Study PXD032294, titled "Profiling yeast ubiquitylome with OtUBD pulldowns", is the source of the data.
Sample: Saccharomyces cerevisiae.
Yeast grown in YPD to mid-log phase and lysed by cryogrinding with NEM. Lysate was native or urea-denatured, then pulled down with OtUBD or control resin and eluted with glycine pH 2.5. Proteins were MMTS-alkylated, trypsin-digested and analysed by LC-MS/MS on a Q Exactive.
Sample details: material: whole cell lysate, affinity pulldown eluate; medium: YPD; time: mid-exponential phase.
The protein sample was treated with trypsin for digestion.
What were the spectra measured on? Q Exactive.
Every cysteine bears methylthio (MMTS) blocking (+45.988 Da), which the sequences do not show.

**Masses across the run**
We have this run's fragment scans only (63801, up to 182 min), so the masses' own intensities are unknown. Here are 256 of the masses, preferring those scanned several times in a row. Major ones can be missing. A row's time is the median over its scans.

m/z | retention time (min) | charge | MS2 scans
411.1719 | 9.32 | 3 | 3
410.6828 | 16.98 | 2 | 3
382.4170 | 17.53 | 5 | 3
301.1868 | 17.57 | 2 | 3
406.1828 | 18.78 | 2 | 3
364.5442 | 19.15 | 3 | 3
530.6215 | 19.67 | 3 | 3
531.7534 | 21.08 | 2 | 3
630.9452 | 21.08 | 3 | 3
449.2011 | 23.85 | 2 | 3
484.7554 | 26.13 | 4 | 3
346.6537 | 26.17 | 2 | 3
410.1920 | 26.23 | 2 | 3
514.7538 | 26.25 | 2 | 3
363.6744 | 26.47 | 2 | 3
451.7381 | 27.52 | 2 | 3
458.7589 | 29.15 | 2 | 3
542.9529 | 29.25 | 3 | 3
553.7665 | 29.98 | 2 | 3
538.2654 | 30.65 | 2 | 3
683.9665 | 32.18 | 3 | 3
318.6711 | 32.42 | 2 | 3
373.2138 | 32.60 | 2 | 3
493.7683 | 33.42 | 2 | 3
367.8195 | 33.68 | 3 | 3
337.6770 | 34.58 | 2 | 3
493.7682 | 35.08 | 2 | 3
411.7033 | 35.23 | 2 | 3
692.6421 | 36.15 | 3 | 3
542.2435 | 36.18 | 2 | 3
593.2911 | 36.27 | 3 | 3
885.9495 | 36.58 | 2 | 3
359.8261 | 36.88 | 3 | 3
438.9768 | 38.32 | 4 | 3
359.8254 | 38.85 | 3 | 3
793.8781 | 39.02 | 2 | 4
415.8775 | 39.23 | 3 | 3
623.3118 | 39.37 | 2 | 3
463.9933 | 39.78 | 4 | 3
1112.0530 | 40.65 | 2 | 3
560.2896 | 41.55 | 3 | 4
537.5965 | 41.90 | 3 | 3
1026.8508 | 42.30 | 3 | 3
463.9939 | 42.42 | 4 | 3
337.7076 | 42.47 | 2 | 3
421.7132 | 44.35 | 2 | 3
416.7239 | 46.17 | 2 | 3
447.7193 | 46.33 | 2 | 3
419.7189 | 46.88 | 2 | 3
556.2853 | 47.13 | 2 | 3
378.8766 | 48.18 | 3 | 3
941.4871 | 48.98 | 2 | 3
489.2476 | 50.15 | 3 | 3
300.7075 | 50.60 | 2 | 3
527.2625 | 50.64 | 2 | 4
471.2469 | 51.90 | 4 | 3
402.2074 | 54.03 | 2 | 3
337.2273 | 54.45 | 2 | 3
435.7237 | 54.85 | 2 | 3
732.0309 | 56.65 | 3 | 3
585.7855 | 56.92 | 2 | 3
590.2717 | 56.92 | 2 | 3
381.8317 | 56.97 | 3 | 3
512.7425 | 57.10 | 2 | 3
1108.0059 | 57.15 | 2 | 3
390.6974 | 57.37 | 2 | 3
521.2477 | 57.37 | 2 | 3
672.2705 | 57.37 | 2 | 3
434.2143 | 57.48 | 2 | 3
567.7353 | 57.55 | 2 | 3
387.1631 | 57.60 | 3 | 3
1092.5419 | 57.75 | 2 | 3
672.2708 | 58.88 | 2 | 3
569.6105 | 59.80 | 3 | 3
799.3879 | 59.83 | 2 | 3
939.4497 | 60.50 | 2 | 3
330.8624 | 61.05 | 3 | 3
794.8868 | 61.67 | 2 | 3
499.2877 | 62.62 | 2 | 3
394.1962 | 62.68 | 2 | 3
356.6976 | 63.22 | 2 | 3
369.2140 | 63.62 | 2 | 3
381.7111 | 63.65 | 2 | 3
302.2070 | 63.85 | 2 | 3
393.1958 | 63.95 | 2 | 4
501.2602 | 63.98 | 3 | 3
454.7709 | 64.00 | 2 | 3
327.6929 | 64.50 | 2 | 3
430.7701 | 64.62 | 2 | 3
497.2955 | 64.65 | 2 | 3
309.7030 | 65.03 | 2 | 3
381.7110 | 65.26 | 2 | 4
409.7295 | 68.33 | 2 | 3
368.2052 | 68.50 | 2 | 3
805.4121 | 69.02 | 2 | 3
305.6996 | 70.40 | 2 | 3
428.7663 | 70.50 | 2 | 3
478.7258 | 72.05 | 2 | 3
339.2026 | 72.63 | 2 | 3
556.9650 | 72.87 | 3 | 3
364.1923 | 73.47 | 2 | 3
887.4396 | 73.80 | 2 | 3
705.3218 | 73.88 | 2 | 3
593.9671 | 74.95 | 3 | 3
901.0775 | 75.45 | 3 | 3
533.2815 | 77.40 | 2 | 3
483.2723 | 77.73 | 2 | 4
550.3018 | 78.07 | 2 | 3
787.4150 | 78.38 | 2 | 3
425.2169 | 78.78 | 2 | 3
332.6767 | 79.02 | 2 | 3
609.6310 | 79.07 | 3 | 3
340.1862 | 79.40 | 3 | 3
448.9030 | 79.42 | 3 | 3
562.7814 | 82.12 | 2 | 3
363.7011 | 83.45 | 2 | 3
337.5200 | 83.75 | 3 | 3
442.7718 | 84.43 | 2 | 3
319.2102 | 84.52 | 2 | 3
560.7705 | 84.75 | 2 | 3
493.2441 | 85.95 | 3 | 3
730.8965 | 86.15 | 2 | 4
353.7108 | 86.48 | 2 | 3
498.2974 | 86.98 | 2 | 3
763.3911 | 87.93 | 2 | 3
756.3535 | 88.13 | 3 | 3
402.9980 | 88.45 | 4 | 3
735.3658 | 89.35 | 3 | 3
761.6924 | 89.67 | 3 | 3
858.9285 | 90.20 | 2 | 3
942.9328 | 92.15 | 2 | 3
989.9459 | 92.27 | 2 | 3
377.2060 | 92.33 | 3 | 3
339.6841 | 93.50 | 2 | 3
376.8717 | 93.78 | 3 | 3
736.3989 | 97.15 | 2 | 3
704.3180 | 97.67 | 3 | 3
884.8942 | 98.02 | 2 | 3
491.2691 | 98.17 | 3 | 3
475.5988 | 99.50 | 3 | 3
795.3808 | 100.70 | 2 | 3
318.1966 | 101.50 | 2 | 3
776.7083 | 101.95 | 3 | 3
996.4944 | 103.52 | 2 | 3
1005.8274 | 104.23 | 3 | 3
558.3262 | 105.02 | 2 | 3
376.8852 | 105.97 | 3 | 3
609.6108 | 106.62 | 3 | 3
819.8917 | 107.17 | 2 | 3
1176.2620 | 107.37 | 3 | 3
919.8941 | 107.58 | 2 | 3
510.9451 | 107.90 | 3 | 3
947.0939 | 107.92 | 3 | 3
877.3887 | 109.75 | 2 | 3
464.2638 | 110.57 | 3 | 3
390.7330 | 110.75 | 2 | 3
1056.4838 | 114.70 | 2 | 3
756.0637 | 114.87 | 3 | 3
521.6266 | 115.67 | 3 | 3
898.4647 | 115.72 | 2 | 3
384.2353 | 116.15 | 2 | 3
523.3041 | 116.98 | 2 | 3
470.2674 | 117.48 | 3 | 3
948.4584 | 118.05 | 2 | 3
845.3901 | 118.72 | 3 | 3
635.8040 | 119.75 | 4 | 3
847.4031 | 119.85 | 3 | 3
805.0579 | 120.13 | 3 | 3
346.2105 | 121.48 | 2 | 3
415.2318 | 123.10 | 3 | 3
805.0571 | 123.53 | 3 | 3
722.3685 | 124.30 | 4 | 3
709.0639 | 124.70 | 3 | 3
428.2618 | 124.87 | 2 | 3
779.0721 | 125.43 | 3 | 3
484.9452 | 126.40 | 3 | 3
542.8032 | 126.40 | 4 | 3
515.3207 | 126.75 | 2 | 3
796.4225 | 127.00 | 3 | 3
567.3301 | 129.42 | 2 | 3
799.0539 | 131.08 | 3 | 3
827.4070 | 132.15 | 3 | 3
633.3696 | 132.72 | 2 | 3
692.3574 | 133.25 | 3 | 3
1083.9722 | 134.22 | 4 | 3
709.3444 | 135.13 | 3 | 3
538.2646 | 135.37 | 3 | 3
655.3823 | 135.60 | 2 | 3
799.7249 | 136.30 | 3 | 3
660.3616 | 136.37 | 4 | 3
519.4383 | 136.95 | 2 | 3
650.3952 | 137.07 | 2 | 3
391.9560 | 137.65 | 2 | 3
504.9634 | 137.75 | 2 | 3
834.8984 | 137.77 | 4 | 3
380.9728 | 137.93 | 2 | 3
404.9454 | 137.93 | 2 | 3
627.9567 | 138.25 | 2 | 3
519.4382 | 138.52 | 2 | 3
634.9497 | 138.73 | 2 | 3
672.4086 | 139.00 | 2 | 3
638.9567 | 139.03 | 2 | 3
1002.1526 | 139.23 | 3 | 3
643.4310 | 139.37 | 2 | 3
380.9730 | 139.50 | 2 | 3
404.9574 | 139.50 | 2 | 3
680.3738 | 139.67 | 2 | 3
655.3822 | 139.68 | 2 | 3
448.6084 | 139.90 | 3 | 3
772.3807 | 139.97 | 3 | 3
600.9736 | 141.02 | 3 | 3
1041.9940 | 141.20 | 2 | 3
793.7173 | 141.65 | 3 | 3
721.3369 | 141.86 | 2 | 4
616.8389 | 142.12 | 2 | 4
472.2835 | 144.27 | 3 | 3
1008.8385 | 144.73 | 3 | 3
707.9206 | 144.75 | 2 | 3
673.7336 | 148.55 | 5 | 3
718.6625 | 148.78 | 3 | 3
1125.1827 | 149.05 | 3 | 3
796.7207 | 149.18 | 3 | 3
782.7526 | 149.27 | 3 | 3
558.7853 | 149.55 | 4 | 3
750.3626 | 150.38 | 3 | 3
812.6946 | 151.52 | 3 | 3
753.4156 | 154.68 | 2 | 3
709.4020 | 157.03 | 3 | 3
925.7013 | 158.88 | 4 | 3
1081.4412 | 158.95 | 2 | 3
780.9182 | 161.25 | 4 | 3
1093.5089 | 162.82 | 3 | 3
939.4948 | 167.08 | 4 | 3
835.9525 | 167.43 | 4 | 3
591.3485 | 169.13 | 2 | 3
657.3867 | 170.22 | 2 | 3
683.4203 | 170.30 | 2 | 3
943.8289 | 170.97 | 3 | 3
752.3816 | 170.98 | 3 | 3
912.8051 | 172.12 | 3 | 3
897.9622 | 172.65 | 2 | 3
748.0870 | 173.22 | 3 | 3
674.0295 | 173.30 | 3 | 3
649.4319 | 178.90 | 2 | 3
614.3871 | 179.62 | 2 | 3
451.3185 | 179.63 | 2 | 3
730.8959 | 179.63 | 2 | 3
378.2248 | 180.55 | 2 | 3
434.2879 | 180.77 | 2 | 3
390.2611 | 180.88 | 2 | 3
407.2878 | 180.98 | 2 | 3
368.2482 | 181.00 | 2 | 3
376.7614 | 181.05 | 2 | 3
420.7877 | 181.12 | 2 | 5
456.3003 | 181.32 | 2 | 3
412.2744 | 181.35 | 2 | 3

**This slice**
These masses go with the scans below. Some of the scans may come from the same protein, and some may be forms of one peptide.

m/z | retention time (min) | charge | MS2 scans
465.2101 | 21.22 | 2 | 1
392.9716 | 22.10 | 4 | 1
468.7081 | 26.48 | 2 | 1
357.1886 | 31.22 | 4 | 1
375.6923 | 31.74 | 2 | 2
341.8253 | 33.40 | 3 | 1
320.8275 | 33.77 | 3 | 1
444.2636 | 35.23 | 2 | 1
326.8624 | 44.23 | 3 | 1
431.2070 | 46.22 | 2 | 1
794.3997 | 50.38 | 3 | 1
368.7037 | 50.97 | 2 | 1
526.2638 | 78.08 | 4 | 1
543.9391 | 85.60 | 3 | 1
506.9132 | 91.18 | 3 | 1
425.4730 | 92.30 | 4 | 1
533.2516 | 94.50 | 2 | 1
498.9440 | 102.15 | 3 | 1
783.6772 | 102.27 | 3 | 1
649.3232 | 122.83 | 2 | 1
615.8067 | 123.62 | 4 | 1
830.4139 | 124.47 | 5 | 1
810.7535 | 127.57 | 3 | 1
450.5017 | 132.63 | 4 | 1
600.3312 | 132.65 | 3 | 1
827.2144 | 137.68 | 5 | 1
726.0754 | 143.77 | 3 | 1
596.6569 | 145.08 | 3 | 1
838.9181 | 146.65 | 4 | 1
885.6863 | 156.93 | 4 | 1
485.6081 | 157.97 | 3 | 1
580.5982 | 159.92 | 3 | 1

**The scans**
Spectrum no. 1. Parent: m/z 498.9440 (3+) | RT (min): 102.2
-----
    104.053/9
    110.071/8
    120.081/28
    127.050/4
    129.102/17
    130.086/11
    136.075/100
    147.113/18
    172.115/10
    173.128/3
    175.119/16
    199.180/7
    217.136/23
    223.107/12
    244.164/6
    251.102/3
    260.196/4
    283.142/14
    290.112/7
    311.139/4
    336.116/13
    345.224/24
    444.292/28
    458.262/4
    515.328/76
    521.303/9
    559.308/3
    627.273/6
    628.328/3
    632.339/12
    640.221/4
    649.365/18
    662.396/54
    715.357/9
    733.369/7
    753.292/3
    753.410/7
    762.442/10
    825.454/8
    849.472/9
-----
Fragment ions:
120.081: F immonium
129.102: y1-H2O
130.086: y1-NH3
147.113: y1
260.196: y2
458.262: b4
521.303: y4
559.308: b5
628.328: b6-H2O
632.339: y5-NH3
649.365: y5
715.357: b7-H2O
733.369: b7
762.442: y6
849.472: y7
Best match: KITDTSSLQNFIK 99%
From: ADP-ribosylation factor GTPase-activating protein effector protein 2 (AGE2, P40529)

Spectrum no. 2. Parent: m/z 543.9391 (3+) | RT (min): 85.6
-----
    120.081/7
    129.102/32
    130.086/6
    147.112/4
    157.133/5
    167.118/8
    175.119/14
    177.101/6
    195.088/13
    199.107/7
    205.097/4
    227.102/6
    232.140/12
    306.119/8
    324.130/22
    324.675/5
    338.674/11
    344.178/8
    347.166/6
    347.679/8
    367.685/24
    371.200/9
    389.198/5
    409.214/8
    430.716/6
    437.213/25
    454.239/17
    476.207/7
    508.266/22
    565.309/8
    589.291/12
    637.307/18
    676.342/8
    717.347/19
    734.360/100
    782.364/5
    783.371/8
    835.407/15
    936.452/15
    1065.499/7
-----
Fragment ions:
120.081: F immonium
175.119: y1
195.088: b2
199.107: int TP
227.102: int PE
306.119: b3-H2O
324.130: b3
338.674: b6-H2O++
347.679: b6++
367.685: y5++
389.198: b7-H2O++
437.213: b4
508.266: y3
565.309: b5
637.307: y4
676.342: b6-H2O
734.360: y5
835.407: y6
936.452: y7
1065.499: y8
Best match: HGELKETTPEFWR 99%
From: Sideroflexin FSF1 (FSF1, Q12029)

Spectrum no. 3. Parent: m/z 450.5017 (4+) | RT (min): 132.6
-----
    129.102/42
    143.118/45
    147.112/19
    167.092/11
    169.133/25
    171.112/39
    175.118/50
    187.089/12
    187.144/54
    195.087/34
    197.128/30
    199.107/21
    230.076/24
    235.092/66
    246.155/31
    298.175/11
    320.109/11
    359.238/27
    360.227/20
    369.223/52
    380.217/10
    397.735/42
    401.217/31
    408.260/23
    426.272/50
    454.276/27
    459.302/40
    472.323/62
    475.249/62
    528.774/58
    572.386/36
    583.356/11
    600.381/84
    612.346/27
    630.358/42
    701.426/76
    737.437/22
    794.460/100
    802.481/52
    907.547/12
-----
Fragment ions:
143.118: int GI-CO
167.092: int GH-CO
169.133: int PV-CO
171.112: int GI
175.118: y1
195.087: int GH
197.128: int PV
199.107: int TP
246.155: y2
298.175: int TPV
320.109: int GIC
359.238: y3
369.223: y6++
397.735: y7++
401.217: int PVFG
408.260: b4-H2O
426.272: b4
454.276: y8++
472.323: y4
528.774: y9++
583.356: y5-NH3
600.381: y5
612.346: b6-H2O
630.358: b6
737.437: y6
794.460: y7
907.547: y8
Best match: KTPVFGICLGHQLIAR 99%
From: Multifunctional protein URA2 (URA2, P07259)

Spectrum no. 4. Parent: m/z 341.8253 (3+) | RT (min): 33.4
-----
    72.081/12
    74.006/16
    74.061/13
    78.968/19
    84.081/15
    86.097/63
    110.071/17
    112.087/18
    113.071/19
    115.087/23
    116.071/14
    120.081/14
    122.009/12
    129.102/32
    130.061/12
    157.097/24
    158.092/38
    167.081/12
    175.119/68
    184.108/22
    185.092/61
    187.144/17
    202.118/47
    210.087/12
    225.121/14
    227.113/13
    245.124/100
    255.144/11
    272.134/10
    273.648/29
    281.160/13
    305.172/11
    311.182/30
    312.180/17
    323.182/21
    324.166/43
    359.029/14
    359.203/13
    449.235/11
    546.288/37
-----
Fragment ions:
74.061: T immonium
86.097: L/I immonium
110.071: H immonium
112.087: R-NH3 immonium
122.009: a1
158.092: y1-NH3
175.119: y1
225.121: y3++
273.648: y4++
312.180: y2
449.235: y3
546.288: y4
Best match: CNLTPHHR 99%
From: Glutamate--tRNA ligase, cytoplasmic (GUS1, P46655)

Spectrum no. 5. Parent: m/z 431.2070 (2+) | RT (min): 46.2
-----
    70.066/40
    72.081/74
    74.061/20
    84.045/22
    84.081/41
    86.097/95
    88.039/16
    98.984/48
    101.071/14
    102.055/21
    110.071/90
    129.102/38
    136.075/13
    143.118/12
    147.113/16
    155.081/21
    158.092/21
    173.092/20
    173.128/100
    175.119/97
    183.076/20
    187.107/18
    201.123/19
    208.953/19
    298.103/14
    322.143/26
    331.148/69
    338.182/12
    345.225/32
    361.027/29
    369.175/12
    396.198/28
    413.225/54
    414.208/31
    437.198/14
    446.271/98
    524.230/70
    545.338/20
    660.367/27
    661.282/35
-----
Fragment ions:
72.081: V immonium
74.061: a1
86.097: L/I immonium
110.071: H immonium
158.092: y1-NH3
173.128: a2
175.119: y1
201.123: b2
322.143: y5-H2O++
331.148: y5++
338.182: b3
437.198: y3
524.230: y4
661.282: y5
Best match: TVHSLCR 98%
From: Multifunctional protein URA2 (URA2, P07259)

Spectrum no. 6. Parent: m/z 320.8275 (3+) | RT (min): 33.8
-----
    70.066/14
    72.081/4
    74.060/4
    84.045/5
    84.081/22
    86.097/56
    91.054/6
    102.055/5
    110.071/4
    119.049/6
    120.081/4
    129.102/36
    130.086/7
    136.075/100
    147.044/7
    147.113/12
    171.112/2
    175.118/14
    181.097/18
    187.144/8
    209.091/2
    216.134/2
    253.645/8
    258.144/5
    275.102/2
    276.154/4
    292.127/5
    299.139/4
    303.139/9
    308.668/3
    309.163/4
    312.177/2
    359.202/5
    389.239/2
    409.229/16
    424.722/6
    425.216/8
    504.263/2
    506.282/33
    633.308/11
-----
Fragment ions:
70.066: P immonium
84.045: Q-NH3 immonium
110.071: H immonium
136.075: Y immonium
175.118: y1
253.645: y4++
292.127: int YQ
299.139: a2
309.163: y5-NH3++
312.177: y2
409.229: y3
506.282: y4
Best match: YYQPPHR 95%
From: Coatomer subunit zeta (RET3, P53600)

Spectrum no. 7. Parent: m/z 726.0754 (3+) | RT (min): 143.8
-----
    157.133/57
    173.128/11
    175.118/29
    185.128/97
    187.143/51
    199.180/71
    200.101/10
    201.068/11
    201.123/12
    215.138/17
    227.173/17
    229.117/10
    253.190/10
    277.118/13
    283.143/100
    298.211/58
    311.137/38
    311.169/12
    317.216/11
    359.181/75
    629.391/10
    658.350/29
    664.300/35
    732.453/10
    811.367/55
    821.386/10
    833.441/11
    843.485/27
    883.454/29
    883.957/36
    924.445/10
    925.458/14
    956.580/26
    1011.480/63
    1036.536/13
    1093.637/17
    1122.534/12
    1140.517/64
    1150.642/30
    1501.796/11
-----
Fragment ions:
157.133: a2
185.128: b2
298.211: b3
317.216: y3
629.391: y6
658.350: b12-H2O++
843.485: y8
883.454: y16++
883.957: y16++ isotope
956.580: y9
1093.637: y10
1150.642: y11
1501.796: y14
Best match: IAIITYSTYGHIDVLAQAVK 99%
From: Flavoprotein-like protein YCP4 (YCP4, P25349)

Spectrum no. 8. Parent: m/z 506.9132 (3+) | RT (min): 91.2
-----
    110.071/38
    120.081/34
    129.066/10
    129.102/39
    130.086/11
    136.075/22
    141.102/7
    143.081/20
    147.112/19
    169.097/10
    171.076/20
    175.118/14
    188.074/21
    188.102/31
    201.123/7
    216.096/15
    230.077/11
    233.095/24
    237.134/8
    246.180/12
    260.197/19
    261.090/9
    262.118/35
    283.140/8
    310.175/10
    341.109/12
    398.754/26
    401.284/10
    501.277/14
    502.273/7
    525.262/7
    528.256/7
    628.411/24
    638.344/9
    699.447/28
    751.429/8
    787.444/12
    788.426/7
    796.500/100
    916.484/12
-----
Fragment ions:
110.071: H immonium
136.075: Y immonium
233.095: a2
260.197: y2
261.090: b2
787.444: y6
916.484: y7
Best match: MEGGDLEYQHVKI 90%
From: Uncharacterized protein YCR043C (YCR043C, P25361)

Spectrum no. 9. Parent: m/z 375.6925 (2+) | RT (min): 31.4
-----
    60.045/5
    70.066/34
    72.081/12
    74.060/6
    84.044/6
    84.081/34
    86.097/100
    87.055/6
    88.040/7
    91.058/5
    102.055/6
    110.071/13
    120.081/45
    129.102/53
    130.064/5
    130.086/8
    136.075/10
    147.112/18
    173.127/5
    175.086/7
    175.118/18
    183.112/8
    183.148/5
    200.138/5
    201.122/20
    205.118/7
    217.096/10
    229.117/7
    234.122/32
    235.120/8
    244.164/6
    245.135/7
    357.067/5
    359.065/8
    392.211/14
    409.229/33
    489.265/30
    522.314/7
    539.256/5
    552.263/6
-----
Fragment ions:
60.045: S immonium
70.066: P immonium
74.060: T immonium
84.081: K-NH3 immonium
87.055: a1
120.081: F immonium
129.102: y1-H2O
130.086: y1-NH3
147.112: y1
234.122: a2
245.135: y5++
392.211: y4
489.265: y5
Best match: NFPSGTK 90%
From: Homoserine kinase (THR1, P17423)

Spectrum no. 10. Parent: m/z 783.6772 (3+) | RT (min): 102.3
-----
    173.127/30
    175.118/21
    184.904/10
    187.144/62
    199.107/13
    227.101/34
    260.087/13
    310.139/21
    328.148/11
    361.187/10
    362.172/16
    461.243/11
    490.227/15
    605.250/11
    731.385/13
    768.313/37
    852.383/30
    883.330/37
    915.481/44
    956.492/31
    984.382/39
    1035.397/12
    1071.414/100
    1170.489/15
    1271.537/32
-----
Fragment ions:
175.118: y1
187.144: a2
199.107: int PE-CO
227.101: int PE
310.139: int PET-H2O
328.148: int PET
361.187: y3
362.172: b3
461.243: b4
490.227: y4
605.250: y5
768.313: y6
852.383: b7
883.330: y7
984.382: y8
1071.414: y9
1170.489: y10
1271.537: y11
Best match: TIM[Oxidation]VNYNPETVSTDYDEADR 99%
From: Multifunctional protein URA2 (URA2, P07259)

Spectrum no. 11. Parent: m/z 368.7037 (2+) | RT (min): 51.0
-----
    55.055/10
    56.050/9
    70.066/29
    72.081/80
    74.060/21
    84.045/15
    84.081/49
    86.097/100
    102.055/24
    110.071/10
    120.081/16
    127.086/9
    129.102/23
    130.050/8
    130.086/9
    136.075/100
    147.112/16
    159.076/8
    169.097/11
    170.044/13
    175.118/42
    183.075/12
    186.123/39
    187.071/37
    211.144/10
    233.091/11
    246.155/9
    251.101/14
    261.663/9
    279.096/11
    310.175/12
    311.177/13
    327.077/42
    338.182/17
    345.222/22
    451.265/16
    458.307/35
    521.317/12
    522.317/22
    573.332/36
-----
Fragment ions:
74.060: a1
84.081: K-NH3 immonium
86.097: L/I immonium
129.102: y1-H2O
130.086: y1-NH3
147.112: y1
159.076: b2
311.177: b4-H2O
521.317: y4
Best match: TGGLW[Trp->Kynurenin]AK 35% or something unlisted 65%
From: Flavoprotein-like protein YCP4 (YCP4, P25349) (or a close relative), if the peptide is right

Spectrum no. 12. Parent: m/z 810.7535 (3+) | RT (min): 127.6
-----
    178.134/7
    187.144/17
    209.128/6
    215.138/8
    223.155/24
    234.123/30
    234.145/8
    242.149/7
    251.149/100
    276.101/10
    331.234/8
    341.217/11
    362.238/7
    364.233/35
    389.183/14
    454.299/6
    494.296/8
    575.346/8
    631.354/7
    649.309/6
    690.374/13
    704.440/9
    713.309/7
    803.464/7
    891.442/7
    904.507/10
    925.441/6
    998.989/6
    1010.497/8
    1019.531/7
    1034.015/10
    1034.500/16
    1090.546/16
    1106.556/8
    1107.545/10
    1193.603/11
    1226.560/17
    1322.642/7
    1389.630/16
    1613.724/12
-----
Fragment ions:
223.155: a2
242.149: int IAG
251.149: b2
331.234: y3
341.217: int AGLV
364.233: b3
494.296: y4
631.354: y5
704.440: b7
891.442: b16-H2O++
1010.497: y8
1034.015: y18++
1090.546: y19++
1226.560: y10
1389.630: y11
1613.724: y13
Best match: IHIAGLVISHYTDEYSHYLAK 99%
From: Multifunctional protein URA2 (URA2, P07259)

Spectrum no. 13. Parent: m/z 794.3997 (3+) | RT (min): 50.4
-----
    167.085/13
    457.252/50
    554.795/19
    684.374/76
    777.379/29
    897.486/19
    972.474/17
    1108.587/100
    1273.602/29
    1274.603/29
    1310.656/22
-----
Fragment ions:
457.252: y4
554.795: y10++
684.374: y6
897.486: y8
972.474: b9
1108.587: y10
1273.602: b12
1274.603: b12 isotope
1310.656: y12
Best match: KKPESSSNNVSDPNNVNIGPQR 90%
From: Nitrogen permease reactivator protein (NPR1, P22211)

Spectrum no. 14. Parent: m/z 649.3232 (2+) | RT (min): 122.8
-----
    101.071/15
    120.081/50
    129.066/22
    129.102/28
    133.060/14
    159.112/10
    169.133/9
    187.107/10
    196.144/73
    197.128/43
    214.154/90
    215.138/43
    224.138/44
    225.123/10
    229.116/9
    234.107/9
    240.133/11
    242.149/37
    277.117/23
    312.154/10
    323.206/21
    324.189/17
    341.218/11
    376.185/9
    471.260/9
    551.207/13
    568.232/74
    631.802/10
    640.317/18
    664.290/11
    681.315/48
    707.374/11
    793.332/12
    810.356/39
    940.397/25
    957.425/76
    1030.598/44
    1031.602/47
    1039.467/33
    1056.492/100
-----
Fragment ions:
101.071: a1
129.102: y1-H2O
187.107: y2-NH3
214.154: a2
224.138: b2-H2O
225.123: b2-NH3
242.149: b2
640.317: parent-H2O++
1039.467: y10-NH3
1056.492: y10
Best match: QLDSTVHPDTGK 60% or something unlisted 40%
From: Sideroflexin FSF1 (FSF1, Q12029), if the peptide is right

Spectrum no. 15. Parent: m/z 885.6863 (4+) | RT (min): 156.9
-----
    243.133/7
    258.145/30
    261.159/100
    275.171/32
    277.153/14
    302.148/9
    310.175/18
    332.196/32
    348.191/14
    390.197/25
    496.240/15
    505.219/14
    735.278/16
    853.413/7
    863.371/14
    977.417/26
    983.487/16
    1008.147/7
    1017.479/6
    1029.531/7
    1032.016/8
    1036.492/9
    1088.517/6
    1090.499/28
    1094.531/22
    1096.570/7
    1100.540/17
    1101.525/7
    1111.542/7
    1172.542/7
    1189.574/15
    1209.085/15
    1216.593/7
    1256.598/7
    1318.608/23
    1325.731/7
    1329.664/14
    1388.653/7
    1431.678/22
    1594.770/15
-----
Fragment ions:
243.133: int LE
258.145: y2-NH3
261.159: b2
275.171: y2
277.153: int YL
332.196: b3
348.191: int FLS
390.197: y3
505.219: y4
735.278: y6
863.371: y7
977.417: y8
1032.016: y18++
1036.492: y28+++
1090.499: y9
1100.540: y19++
1111.542: b21++
1172.542: y10-NH3
1189.574: y10
1216.593: b23-H2O++
1256.598: y22-NH3++
1318.608: y11
1329.664: y23-H2O++
1431.678: y12
1594.770: y13
Best match: LFATSGTADFLSEHGIAVQYLEVLNKDDDDQK 99%
From: Multifunctional protein URA2 (URA2, P07259)

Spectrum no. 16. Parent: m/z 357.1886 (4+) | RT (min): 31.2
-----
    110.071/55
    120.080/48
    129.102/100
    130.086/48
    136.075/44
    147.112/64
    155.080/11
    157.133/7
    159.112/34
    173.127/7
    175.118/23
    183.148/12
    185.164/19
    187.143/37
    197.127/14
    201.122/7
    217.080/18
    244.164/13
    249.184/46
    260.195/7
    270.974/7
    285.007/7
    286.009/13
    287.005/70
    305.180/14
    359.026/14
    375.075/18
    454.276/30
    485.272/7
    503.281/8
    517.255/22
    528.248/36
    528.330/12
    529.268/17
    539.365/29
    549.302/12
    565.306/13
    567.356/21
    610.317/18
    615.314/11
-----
Fragment ions:
110.071: H immonium
120.080: b2-H2O++
129.102: y1-H2O
130.086: y1-NH3
147.112: y1
305.180: y3
485.272: b4
517.255: y5
Best match: KQLDSTVHPDTGK 90%
From: Sideroflexin FSF1 (FSF1, Q12029)

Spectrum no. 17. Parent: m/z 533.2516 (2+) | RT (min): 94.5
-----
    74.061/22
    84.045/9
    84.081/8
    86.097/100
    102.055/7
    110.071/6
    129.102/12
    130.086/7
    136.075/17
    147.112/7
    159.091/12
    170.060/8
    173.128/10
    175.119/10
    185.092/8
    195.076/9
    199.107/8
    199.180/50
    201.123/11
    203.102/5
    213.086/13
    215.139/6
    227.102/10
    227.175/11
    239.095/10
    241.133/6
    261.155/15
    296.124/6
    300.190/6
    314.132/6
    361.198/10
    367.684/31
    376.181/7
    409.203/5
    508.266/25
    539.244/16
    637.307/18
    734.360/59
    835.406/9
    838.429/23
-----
Relative to scan 2, this peptide measures about 564.31 Da lighter. The peaks in common include that scan's y1, y3, y4, y5, y5++ and y6.
Fragment ions:
74.061: T immonium
84.045: E-H2O immonium
102.055: a1
159.091: W immonium
175.119: y1
203.102: a2
213.086: b2-H2O
314.132: b3-H2O
361.198: y2
367.684: y5++
409.203: y6-H2O++
508.266: y3
637.307: y4
734.360: y5
835.406: y6
Best match: ETTPEFWR 99%
From: Sideroflexin FSF1 (FSF1, Q12029)

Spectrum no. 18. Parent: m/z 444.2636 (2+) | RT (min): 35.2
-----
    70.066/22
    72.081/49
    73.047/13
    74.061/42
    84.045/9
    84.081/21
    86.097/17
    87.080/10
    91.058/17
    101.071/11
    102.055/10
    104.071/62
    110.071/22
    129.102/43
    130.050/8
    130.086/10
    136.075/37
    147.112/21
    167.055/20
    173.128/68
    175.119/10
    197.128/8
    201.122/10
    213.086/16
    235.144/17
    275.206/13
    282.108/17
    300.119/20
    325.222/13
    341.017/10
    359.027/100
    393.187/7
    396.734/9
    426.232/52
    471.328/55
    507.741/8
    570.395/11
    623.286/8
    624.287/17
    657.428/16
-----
Fragment ions:
70.066: P immonium
72.081: V immonium
74.061: T immonium
84.081: K-NH3 immonium
102.055: a1
129.102: y1-H2O
130.050: b1
130.086: y1-NH3
147.112: y1
213.086: b2-H2O
275.206: y2
300.119: b3-H2O
325.222: int PVK
471.328: y4
570.395: y5
657.428: y6
Best match: [Acetyl]-STSVPVKK 99%
From: ADP-ribosylation factor GTPase-activating protein effector protein 2 (AGE2, P40529)

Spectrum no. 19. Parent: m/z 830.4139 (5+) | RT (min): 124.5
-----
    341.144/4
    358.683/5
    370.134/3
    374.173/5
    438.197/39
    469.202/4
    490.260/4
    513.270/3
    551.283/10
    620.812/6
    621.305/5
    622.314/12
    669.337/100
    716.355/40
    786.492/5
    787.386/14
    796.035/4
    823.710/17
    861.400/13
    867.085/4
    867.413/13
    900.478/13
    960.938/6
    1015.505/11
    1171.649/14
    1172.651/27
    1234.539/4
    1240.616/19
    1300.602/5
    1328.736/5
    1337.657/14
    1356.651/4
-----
Fragment ions:
341.144: int PQD
358.683: y6++
438.197: int PPQD
490.260: y4
513.270: b5
551.283: int PPQDL
620.812: y11++
622.314: int PPQDLA
669.337: y12++
716.355: y6
787.386: y7
867.085: b25+++
867.413: b25+++ isotope
900.478: y8
1015.505: y9
1240.616: y11
1337.657: y12
1356.651: b26++
Best match: NGELVM[Oxidation]HVVSEHVENAGVHSGDATLIVPPQDLAPETVDR 90%
From: Multifunctional protein URA2 (URA2, P07259)

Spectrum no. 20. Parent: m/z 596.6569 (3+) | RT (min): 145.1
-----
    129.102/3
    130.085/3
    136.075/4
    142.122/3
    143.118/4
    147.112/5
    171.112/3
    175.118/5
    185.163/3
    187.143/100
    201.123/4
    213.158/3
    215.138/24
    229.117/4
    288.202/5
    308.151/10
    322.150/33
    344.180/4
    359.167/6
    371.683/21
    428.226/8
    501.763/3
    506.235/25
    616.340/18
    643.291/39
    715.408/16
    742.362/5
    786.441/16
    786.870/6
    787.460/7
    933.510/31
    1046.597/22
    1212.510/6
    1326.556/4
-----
Fragment ions:
143.118: int AV-CO
171.112: int AV
175.118: y1
185.163: int VL-CO
213.158: int VL
288.202: y2
322.150: b5++
359.167: b3
371.683: b6++
428.226: b7++
501.763: b8++
506.235: b4
616.340: y5
643.291: b5
715.408: y6
742.362: b6
786.441: y7
933.510: y8
1046.597: y9
Best match: RSDFHVLFAVAQELR 99%
From: Multifunctional protein URA2 (URA2, P07259)

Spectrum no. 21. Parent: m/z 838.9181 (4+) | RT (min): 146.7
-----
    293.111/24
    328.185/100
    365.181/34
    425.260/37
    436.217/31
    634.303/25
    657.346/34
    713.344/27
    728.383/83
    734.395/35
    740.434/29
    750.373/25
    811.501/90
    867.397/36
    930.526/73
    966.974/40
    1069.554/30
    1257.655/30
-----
Fragment ions:
293.111: int YE
328.185: b3
425.260: y3
657.346: y5
713.344: y13-NH3++
728.383: y6
750.373: y14++
867.397: y16++
1069.554: y9
Best match: VLDIYEIENSSGVVVSM[Oxidation]GGQTSNNIAMTLHR with an M+2 precursor 90%
From: Multifunctional protein URA2 (URA2, P07259)

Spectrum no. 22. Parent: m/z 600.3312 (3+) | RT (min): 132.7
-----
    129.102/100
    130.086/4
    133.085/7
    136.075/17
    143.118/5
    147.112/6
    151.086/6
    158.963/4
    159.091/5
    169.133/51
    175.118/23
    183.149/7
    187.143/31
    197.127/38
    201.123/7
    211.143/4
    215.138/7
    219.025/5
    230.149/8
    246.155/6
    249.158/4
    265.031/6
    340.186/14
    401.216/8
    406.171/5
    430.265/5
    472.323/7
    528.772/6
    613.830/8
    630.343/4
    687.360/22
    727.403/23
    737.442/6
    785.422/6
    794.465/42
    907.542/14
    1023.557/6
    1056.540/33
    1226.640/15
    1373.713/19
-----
The same neutral mass as scan 3, in a different charge state and at about the same time. Shared peaks include scan 3's y1, y2, y4, y6, y7, y8 and y9++.
Fragment ions:
175.118: y1
230.149: b2
246.155: y2
401.216: int PVFG
472.323: y4
528.772: y9++
613.830: y11++
687.360: y12++
737.442: y6
785.422: y14++
794.465: y7
907.542: y8
1056.540: y9
1226.640: y11
1373.713: y12
Best match: KTPVFGICLGHQLIAR 99%
From: Multifunctional protein URA2 (URA2, P07259)

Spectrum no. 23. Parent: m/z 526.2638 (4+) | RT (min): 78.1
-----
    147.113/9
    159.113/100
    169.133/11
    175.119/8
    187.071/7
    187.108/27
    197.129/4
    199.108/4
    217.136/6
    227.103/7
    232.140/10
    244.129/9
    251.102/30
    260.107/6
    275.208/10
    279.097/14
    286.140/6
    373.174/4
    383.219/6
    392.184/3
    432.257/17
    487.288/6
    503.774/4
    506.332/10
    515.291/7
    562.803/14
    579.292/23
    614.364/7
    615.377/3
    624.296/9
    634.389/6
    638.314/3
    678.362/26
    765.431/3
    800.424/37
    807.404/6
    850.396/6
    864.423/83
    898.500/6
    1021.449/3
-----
Fragment ions:
159.113: a2
175.119: y1
187.071: int GE
187.108: b2
232.140: y2
244.129: int SVG
286.140: int VGE
373.174: int SVGE
432.257: y4
515.291: y5-CH4SO
579.292: y5
614.364: y6-CH4SO
638.314: b13-H2O++
678.362: y6
800.424: y8-CH4SO
807.404: y7
864.423: y8
Best match: VSTELSSSMKSVGEVM[Oxidation]SIGR with an M+2 precursor 90%
From: Multifunctional protein URA2 (URA2, P07259)

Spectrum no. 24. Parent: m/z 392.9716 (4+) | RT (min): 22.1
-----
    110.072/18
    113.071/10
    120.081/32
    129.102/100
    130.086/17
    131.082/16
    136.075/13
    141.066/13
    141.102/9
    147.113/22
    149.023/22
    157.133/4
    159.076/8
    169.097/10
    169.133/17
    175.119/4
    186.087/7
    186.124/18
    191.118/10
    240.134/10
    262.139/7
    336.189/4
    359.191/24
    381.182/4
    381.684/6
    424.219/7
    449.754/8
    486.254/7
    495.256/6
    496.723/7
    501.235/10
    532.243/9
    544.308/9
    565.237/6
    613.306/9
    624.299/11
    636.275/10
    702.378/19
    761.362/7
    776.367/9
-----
Fragment ions:
129.102: y1-H2O
130.086: y1-NH3
147.113: y1
169.097: b2-NH3
186.124: b2
262.139: y2
336.189: b6++
359.191: y3
449.754: y9++
486.254: int VEKE
544.308: y5
702.378: y7
Best match: GKVEKEPVGTGKPDK 99%
From: Ribosome biogenesis protein TSR1 (TSR1, Q07381)

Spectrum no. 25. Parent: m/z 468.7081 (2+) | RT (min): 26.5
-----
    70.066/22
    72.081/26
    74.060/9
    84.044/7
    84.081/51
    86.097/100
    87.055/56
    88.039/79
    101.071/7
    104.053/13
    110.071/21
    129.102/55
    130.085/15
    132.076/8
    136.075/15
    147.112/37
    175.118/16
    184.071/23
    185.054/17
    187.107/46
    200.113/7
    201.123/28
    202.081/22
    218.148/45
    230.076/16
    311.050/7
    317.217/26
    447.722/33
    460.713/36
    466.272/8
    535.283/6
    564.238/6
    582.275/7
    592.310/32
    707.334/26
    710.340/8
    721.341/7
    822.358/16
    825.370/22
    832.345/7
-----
Fragment ions:
72.081: V immonium
84.081: K-NH3 immonium
87.055: a1
88.039: D immonium
104.053: M immonium
129.102: y1-H2O
130.085: y1-NH3
147.112: y1
201.123: y2-NH3
202.081: a2
218.148: y2
230.076: b2
317.217: y3
535.283: y5
592.310: y6
707.334: y7
822.358: y8
Best match: NDDGSMVAK 99%
From: Glutamate--tRNA ligase, cytoplasmic (GUS1, P46655)

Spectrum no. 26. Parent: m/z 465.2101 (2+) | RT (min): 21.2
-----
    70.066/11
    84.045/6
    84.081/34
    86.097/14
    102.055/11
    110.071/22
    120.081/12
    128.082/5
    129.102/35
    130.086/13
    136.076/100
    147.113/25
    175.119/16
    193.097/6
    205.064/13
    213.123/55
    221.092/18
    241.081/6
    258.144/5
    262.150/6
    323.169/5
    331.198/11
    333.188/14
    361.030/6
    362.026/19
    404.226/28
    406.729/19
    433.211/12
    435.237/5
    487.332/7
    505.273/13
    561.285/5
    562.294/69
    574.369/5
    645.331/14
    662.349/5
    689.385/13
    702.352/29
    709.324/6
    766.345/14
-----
Fragment ions:
136.076: Y immonium
175.119: y1
193.097: a2
205.064: int GM[Oxidation]
221.092: b2
262.150: y2
333.188: y3
404.226: y4
433.211: parent-CH4SO++
505.273: y5
562.294: y6
645.331: y7-CH4SO
702.352: y8-CH4SO
709.324: y7
766.345: y8
Best match: YGM[Oxidation]GTAASR 99%
From: Pyruvate dehydrogenase E1 component subunit alpha, mitochondrial (PDA1, P16387)

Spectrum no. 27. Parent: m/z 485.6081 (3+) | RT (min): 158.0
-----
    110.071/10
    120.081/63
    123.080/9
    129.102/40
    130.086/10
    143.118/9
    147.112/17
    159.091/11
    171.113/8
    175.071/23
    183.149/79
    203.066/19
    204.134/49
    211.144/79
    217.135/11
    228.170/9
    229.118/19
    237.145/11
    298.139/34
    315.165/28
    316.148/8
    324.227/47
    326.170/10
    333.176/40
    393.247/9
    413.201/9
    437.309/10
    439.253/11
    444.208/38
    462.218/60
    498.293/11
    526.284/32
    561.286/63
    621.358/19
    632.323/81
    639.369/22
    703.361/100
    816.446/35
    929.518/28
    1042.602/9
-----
Fragment ions:
129.102: y1-H2O
130.086: y1-NH3
143.118: int AV-CO
147.112: y1
171.113: int AV
175.071: a2
183.149: int LP-CO
203.066: b2
204.134: y2
211.144: int LP
229.118: int VE
298.139: b3-H2O
315.165: y3-H2O
316.148: b3
324.227: int LPL
333.176: y3
413.201: b4
437.309: int LPLL
444.208: y4-H2O
462.218: y4
498.293: a5
526.284: b5
561.286: y5
621.358: b6-H2O
632.323: y6
639.369: b6
703.361: y7
816.446: y8
929.518: y9
1042.602: y10
Best match: DSLPLLLAAVEEGK 99%
From: Multifunctional protein URA2 (URA2, P07259)

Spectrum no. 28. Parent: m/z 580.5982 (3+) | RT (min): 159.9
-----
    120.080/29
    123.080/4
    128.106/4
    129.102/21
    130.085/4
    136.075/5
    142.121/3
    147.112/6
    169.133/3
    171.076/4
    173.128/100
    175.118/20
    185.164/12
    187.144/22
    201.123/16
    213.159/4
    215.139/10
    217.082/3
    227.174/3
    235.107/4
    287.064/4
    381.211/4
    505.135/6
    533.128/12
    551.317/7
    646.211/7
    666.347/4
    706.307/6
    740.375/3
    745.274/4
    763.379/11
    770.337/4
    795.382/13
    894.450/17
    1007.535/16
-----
Fragment ions:
120.080: F immonium
129.102: y1-H2O
130.085: y1-NH3
147.112: y1
173.128: a2
185.164: int LV-CO
201.123: b2
213.159: int LV
235.107: int SF
287.064: int CH
381.211: y3
533.128: int DMCH
551.317: y5
666.347: y6
770.337: y13++
795.382: y7
894.450: y8
1007.535: y9
Best match: SIDMCHLVEDGLSFK 99%
From: Nitrogen permease reactivator protein (NPR1, P22211)

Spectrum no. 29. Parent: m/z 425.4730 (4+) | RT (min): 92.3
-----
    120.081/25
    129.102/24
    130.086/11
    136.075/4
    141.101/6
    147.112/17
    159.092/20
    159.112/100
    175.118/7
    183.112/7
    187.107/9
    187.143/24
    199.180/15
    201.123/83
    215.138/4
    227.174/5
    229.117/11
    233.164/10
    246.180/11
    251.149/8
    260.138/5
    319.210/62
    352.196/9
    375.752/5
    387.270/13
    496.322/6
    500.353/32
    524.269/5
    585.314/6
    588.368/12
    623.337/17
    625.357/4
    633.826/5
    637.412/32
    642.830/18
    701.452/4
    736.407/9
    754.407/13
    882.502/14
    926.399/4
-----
Fragment ions:
129.102: y1-H2O
130.086: y1-NH3
147.112: y1
159.092: W immonium
159.112: a2
187.107: b2
246.180: y2
496.322: y4
585.314: y9++
633.826: y10-H2O++
642.830: y10++
754.407: y6
882.502: y7
Best match: SVDLDTWKEEHLVK 99%
From: ADP-ribosylation factor GTPase-activating protein effector protein 2 (AGE2, P40529)

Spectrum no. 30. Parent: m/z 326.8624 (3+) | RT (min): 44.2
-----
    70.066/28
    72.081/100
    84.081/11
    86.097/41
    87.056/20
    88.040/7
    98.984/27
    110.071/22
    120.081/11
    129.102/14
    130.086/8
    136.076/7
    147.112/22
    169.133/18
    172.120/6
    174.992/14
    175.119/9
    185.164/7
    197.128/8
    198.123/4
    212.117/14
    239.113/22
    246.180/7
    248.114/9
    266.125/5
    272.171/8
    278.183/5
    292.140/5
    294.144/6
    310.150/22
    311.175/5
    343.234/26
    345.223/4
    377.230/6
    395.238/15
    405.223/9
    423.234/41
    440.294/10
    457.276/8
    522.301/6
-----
Fragment ions:
70.066: P immonium
72.081: V immonium
84.081: K-NH3 immonium
86.097: L/I immonium
87.056: N immonium
110.071: H immonium
129.102: y1-H2O
130.086: y1-NH3
147.112: y1
169.133: int PV-CO
172.120: y3++
197.128: int PV
239.113: b2
246.180: y2
292.140: b3-H2O
310.150: b3
343.234: y3
395.238: a4
405.223: b4-H2O
423.234: b4
457.276: y4
522.301: b5
Best match: HTAIVNPVK 99%
From: Glutamate--tRNA ligase, cytoplasmic (GUS1, P46655)

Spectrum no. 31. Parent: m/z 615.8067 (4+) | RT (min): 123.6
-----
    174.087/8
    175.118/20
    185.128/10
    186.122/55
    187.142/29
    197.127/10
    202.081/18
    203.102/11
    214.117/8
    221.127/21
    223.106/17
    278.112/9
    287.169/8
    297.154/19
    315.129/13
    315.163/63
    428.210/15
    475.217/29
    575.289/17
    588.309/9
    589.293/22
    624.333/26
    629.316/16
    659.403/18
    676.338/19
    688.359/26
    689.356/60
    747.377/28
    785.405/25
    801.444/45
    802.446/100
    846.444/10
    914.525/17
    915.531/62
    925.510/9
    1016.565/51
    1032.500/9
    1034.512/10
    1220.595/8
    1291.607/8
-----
Fragment ions:
185.128: b2
428.210: b5
575.289: y5
624.333: b7
676.338: y6
747.377: y7
846.444: y8
1032.500: y10
1220.595: y12
1291.607: y13
Best match: LAGADPVLGVEM[Oxidation]ASTGEVATFGHSK 90%
From: Multifunctional protein URA2 (URA2, P07259)
Probable second peptide in the scan: NSLIIVDELGR/2 at m/z 614.85, with y1 175.118, b2 202.081, b3 315.163, y5 589.293, y6 688.359, y7 801.444, y8 914.525

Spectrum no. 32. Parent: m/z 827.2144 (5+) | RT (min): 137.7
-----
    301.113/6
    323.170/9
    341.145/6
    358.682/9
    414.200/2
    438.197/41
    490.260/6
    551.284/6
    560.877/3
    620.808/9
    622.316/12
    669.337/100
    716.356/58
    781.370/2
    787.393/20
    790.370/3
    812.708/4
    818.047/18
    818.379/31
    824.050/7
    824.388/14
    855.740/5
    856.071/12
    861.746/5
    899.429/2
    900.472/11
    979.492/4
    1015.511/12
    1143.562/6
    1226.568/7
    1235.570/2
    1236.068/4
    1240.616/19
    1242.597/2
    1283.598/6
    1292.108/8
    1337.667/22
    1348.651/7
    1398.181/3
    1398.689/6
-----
Relative to scan 19, this peptide measures about 16.00 Da lighter. Shared peaks include that scan's y6++, y7, y8, y9, y11, y11++, y12 and y12++. Moved by the same mass, divided by the ion's charge: scan 19's b25+++ to 861.746, b26++ to 1348.651.
Fragment ions:
301.113: b3
323.170: int PPQ
341.145: int PQD
358.682: y6++
414.200: b4
438.197: int PPQD
490.260: y4
551.284: int PPQDL
620.808: y11++
622.316: int PPQDLA
669.337: y12++
716.356: y6
781.370: b7
787.393: y7
790.370: b23+++
824.050: b24+++
824.388: b24+++ isotope
861.746: b25+++
899.429: b26+++
900.472: y8
979.492: b9
1015.511: y9
1143.562: y10
1226.568: b24-H2O++
1235.570: b24++
1236.068: b24++ isotope
1240.616: y11
1283.598: b25-NH3++
1292.108: b25++
1337.667: y12
1348.651: b26++
1398.181: b27++
1398.689: b27++ isotope
Best match: NGELVMHVVSEHVENAGVHSGDATLIVPPQDLAPETVDR 90%
From: Multifunctional protein URA2 (URA2, P07259)

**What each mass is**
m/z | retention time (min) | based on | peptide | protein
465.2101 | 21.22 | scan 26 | YGM[Oxidation]GTAASR | PDA1
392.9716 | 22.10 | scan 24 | GKVEKEPVGTGKPDK | TSR1
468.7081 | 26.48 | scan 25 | NDDGSMVAK | GUS1
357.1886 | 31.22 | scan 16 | KQLDSTVHPDTGK | FSF1
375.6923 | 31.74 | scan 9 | NFPSGTK | THR1
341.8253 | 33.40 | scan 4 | CNLTPHHR | GUS1
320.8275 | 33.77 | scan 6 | YYQPPHR | RET3
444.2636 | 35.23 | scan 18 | [Acetyl]-STSVPVKK | AGE2
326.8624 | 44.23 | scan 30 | HTAIVNPVK | GUS1
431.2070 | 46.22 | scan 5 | TVHSLCR | URA2
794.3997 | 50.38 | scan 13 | KKPESSSNNVSDPNNVNIGPQR | NPR1
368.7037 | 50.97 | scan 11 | TGGLW[Trp->Kynurenin]AK (only a guess) | YCP4 (or a close relative), if the peptide is right
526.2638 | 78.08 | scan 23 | VSTELSSSMKSVGEVM[Oxidation]SIGR with an M+2 precursor | URA2
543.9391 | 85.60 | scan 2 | HGELKETTPEFWR | FSF1
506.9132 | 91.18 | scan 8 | MEGGDLEYQHVKI | YCR043C
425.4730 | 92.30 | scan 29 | SVDLDTWKEEHLVK | AGE2
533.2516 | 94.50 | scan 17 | ETTPEFWR | FSF1
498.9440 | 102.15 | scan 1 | KITDTSSLQNFIK | AGE2
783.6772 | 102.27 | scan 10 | TIM[Oxidation]VNYNPETVSTDYDEADR | URA2
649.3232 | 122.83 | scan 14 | QLDSTVHPDTGK (uncertain) | FSF1, if the peptide is right
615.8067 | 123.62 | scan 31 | LAGADPVLGVEM[Oxidation]ASTGEVATFGHSK | URA2
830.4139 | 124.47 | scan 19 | NGELVM[Oxidation]HVVSEHVENAGVHSGDATLIVPPQDLAPETVDR | URA2
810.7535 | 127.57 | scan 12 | IHIAGLVISHYTDEYSHYLAK | URA2
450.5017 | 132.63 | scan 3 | KTPVFGICLGHQLIAR | URA2
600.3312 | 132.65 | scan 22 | KTPVFGICLGHQLIAR | URA2
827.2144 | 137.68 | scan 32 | NGELVMHVVSEHVENAGVHSGDATLIVPPQDLAPETVDR | URA2
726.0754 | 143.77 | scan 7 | IAIITYSTYGHIDVLAQAVK | YCP4
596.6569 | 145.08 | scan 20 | RSDFHVLFAVAQELR | URA2
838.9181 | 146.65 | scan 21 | VLDIYEIENSSGVVVSM[Oxidation]GGQTSNNIAMTLHR with an M+2 precursor | URA2
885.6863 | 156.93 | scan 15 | LFATSGTADFLSEHGIAVQYLEVLNKDDDDQK | URA2
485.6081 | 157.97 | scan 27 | DSLPLLLAAVEEGK | URA2
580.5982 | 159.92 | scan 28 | SIDMCHLVEDGLSFK | NPR1

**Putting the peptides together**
- Scans 1, 18 and 29: 3 peptides of ADP-ribosylation factor GTPase-activating protein effector protein 2 (AGE2, P40529). These scans cover residues 2-9, 63-76 and 102-114 of its 298 residues.
- Scans 2, 16 and 17: 3 peptides of Sideroflexin FSF1 (FSF1, Q12029). These scans cover residues 56-68 and 71-83 of its 327 residues. Scan 14 may belong here too.
- Scans 3, 5, 10, 12, 15, 19, 20, 21, 22, 23, 27, 31 and 32: 11 peptides of Multifunctional protein URA2 (URA2, P07259). These scans cover residues 104-124, 295-310, 795-814, 1016-1035, 1046-1076, 1190-1228, 1319-1343, 1390-1421, 1742-1755, 1921-1935 and 2073-2079 of its 2214 residues.
- Scans 4, 25 and 30: 3 peptides of Glutamate--tRNA ligase, cytoplasmic (GUS1, P46655). These scans cover residues 364-371, 512-520 and 587-595 of its 708 residues.
- Scans 13 and 28: 2 peptides of Nitrogen permease reactivator protein (NPR1, P22211). These scans cover residues 685-706 and 744-758 of its 790 residues.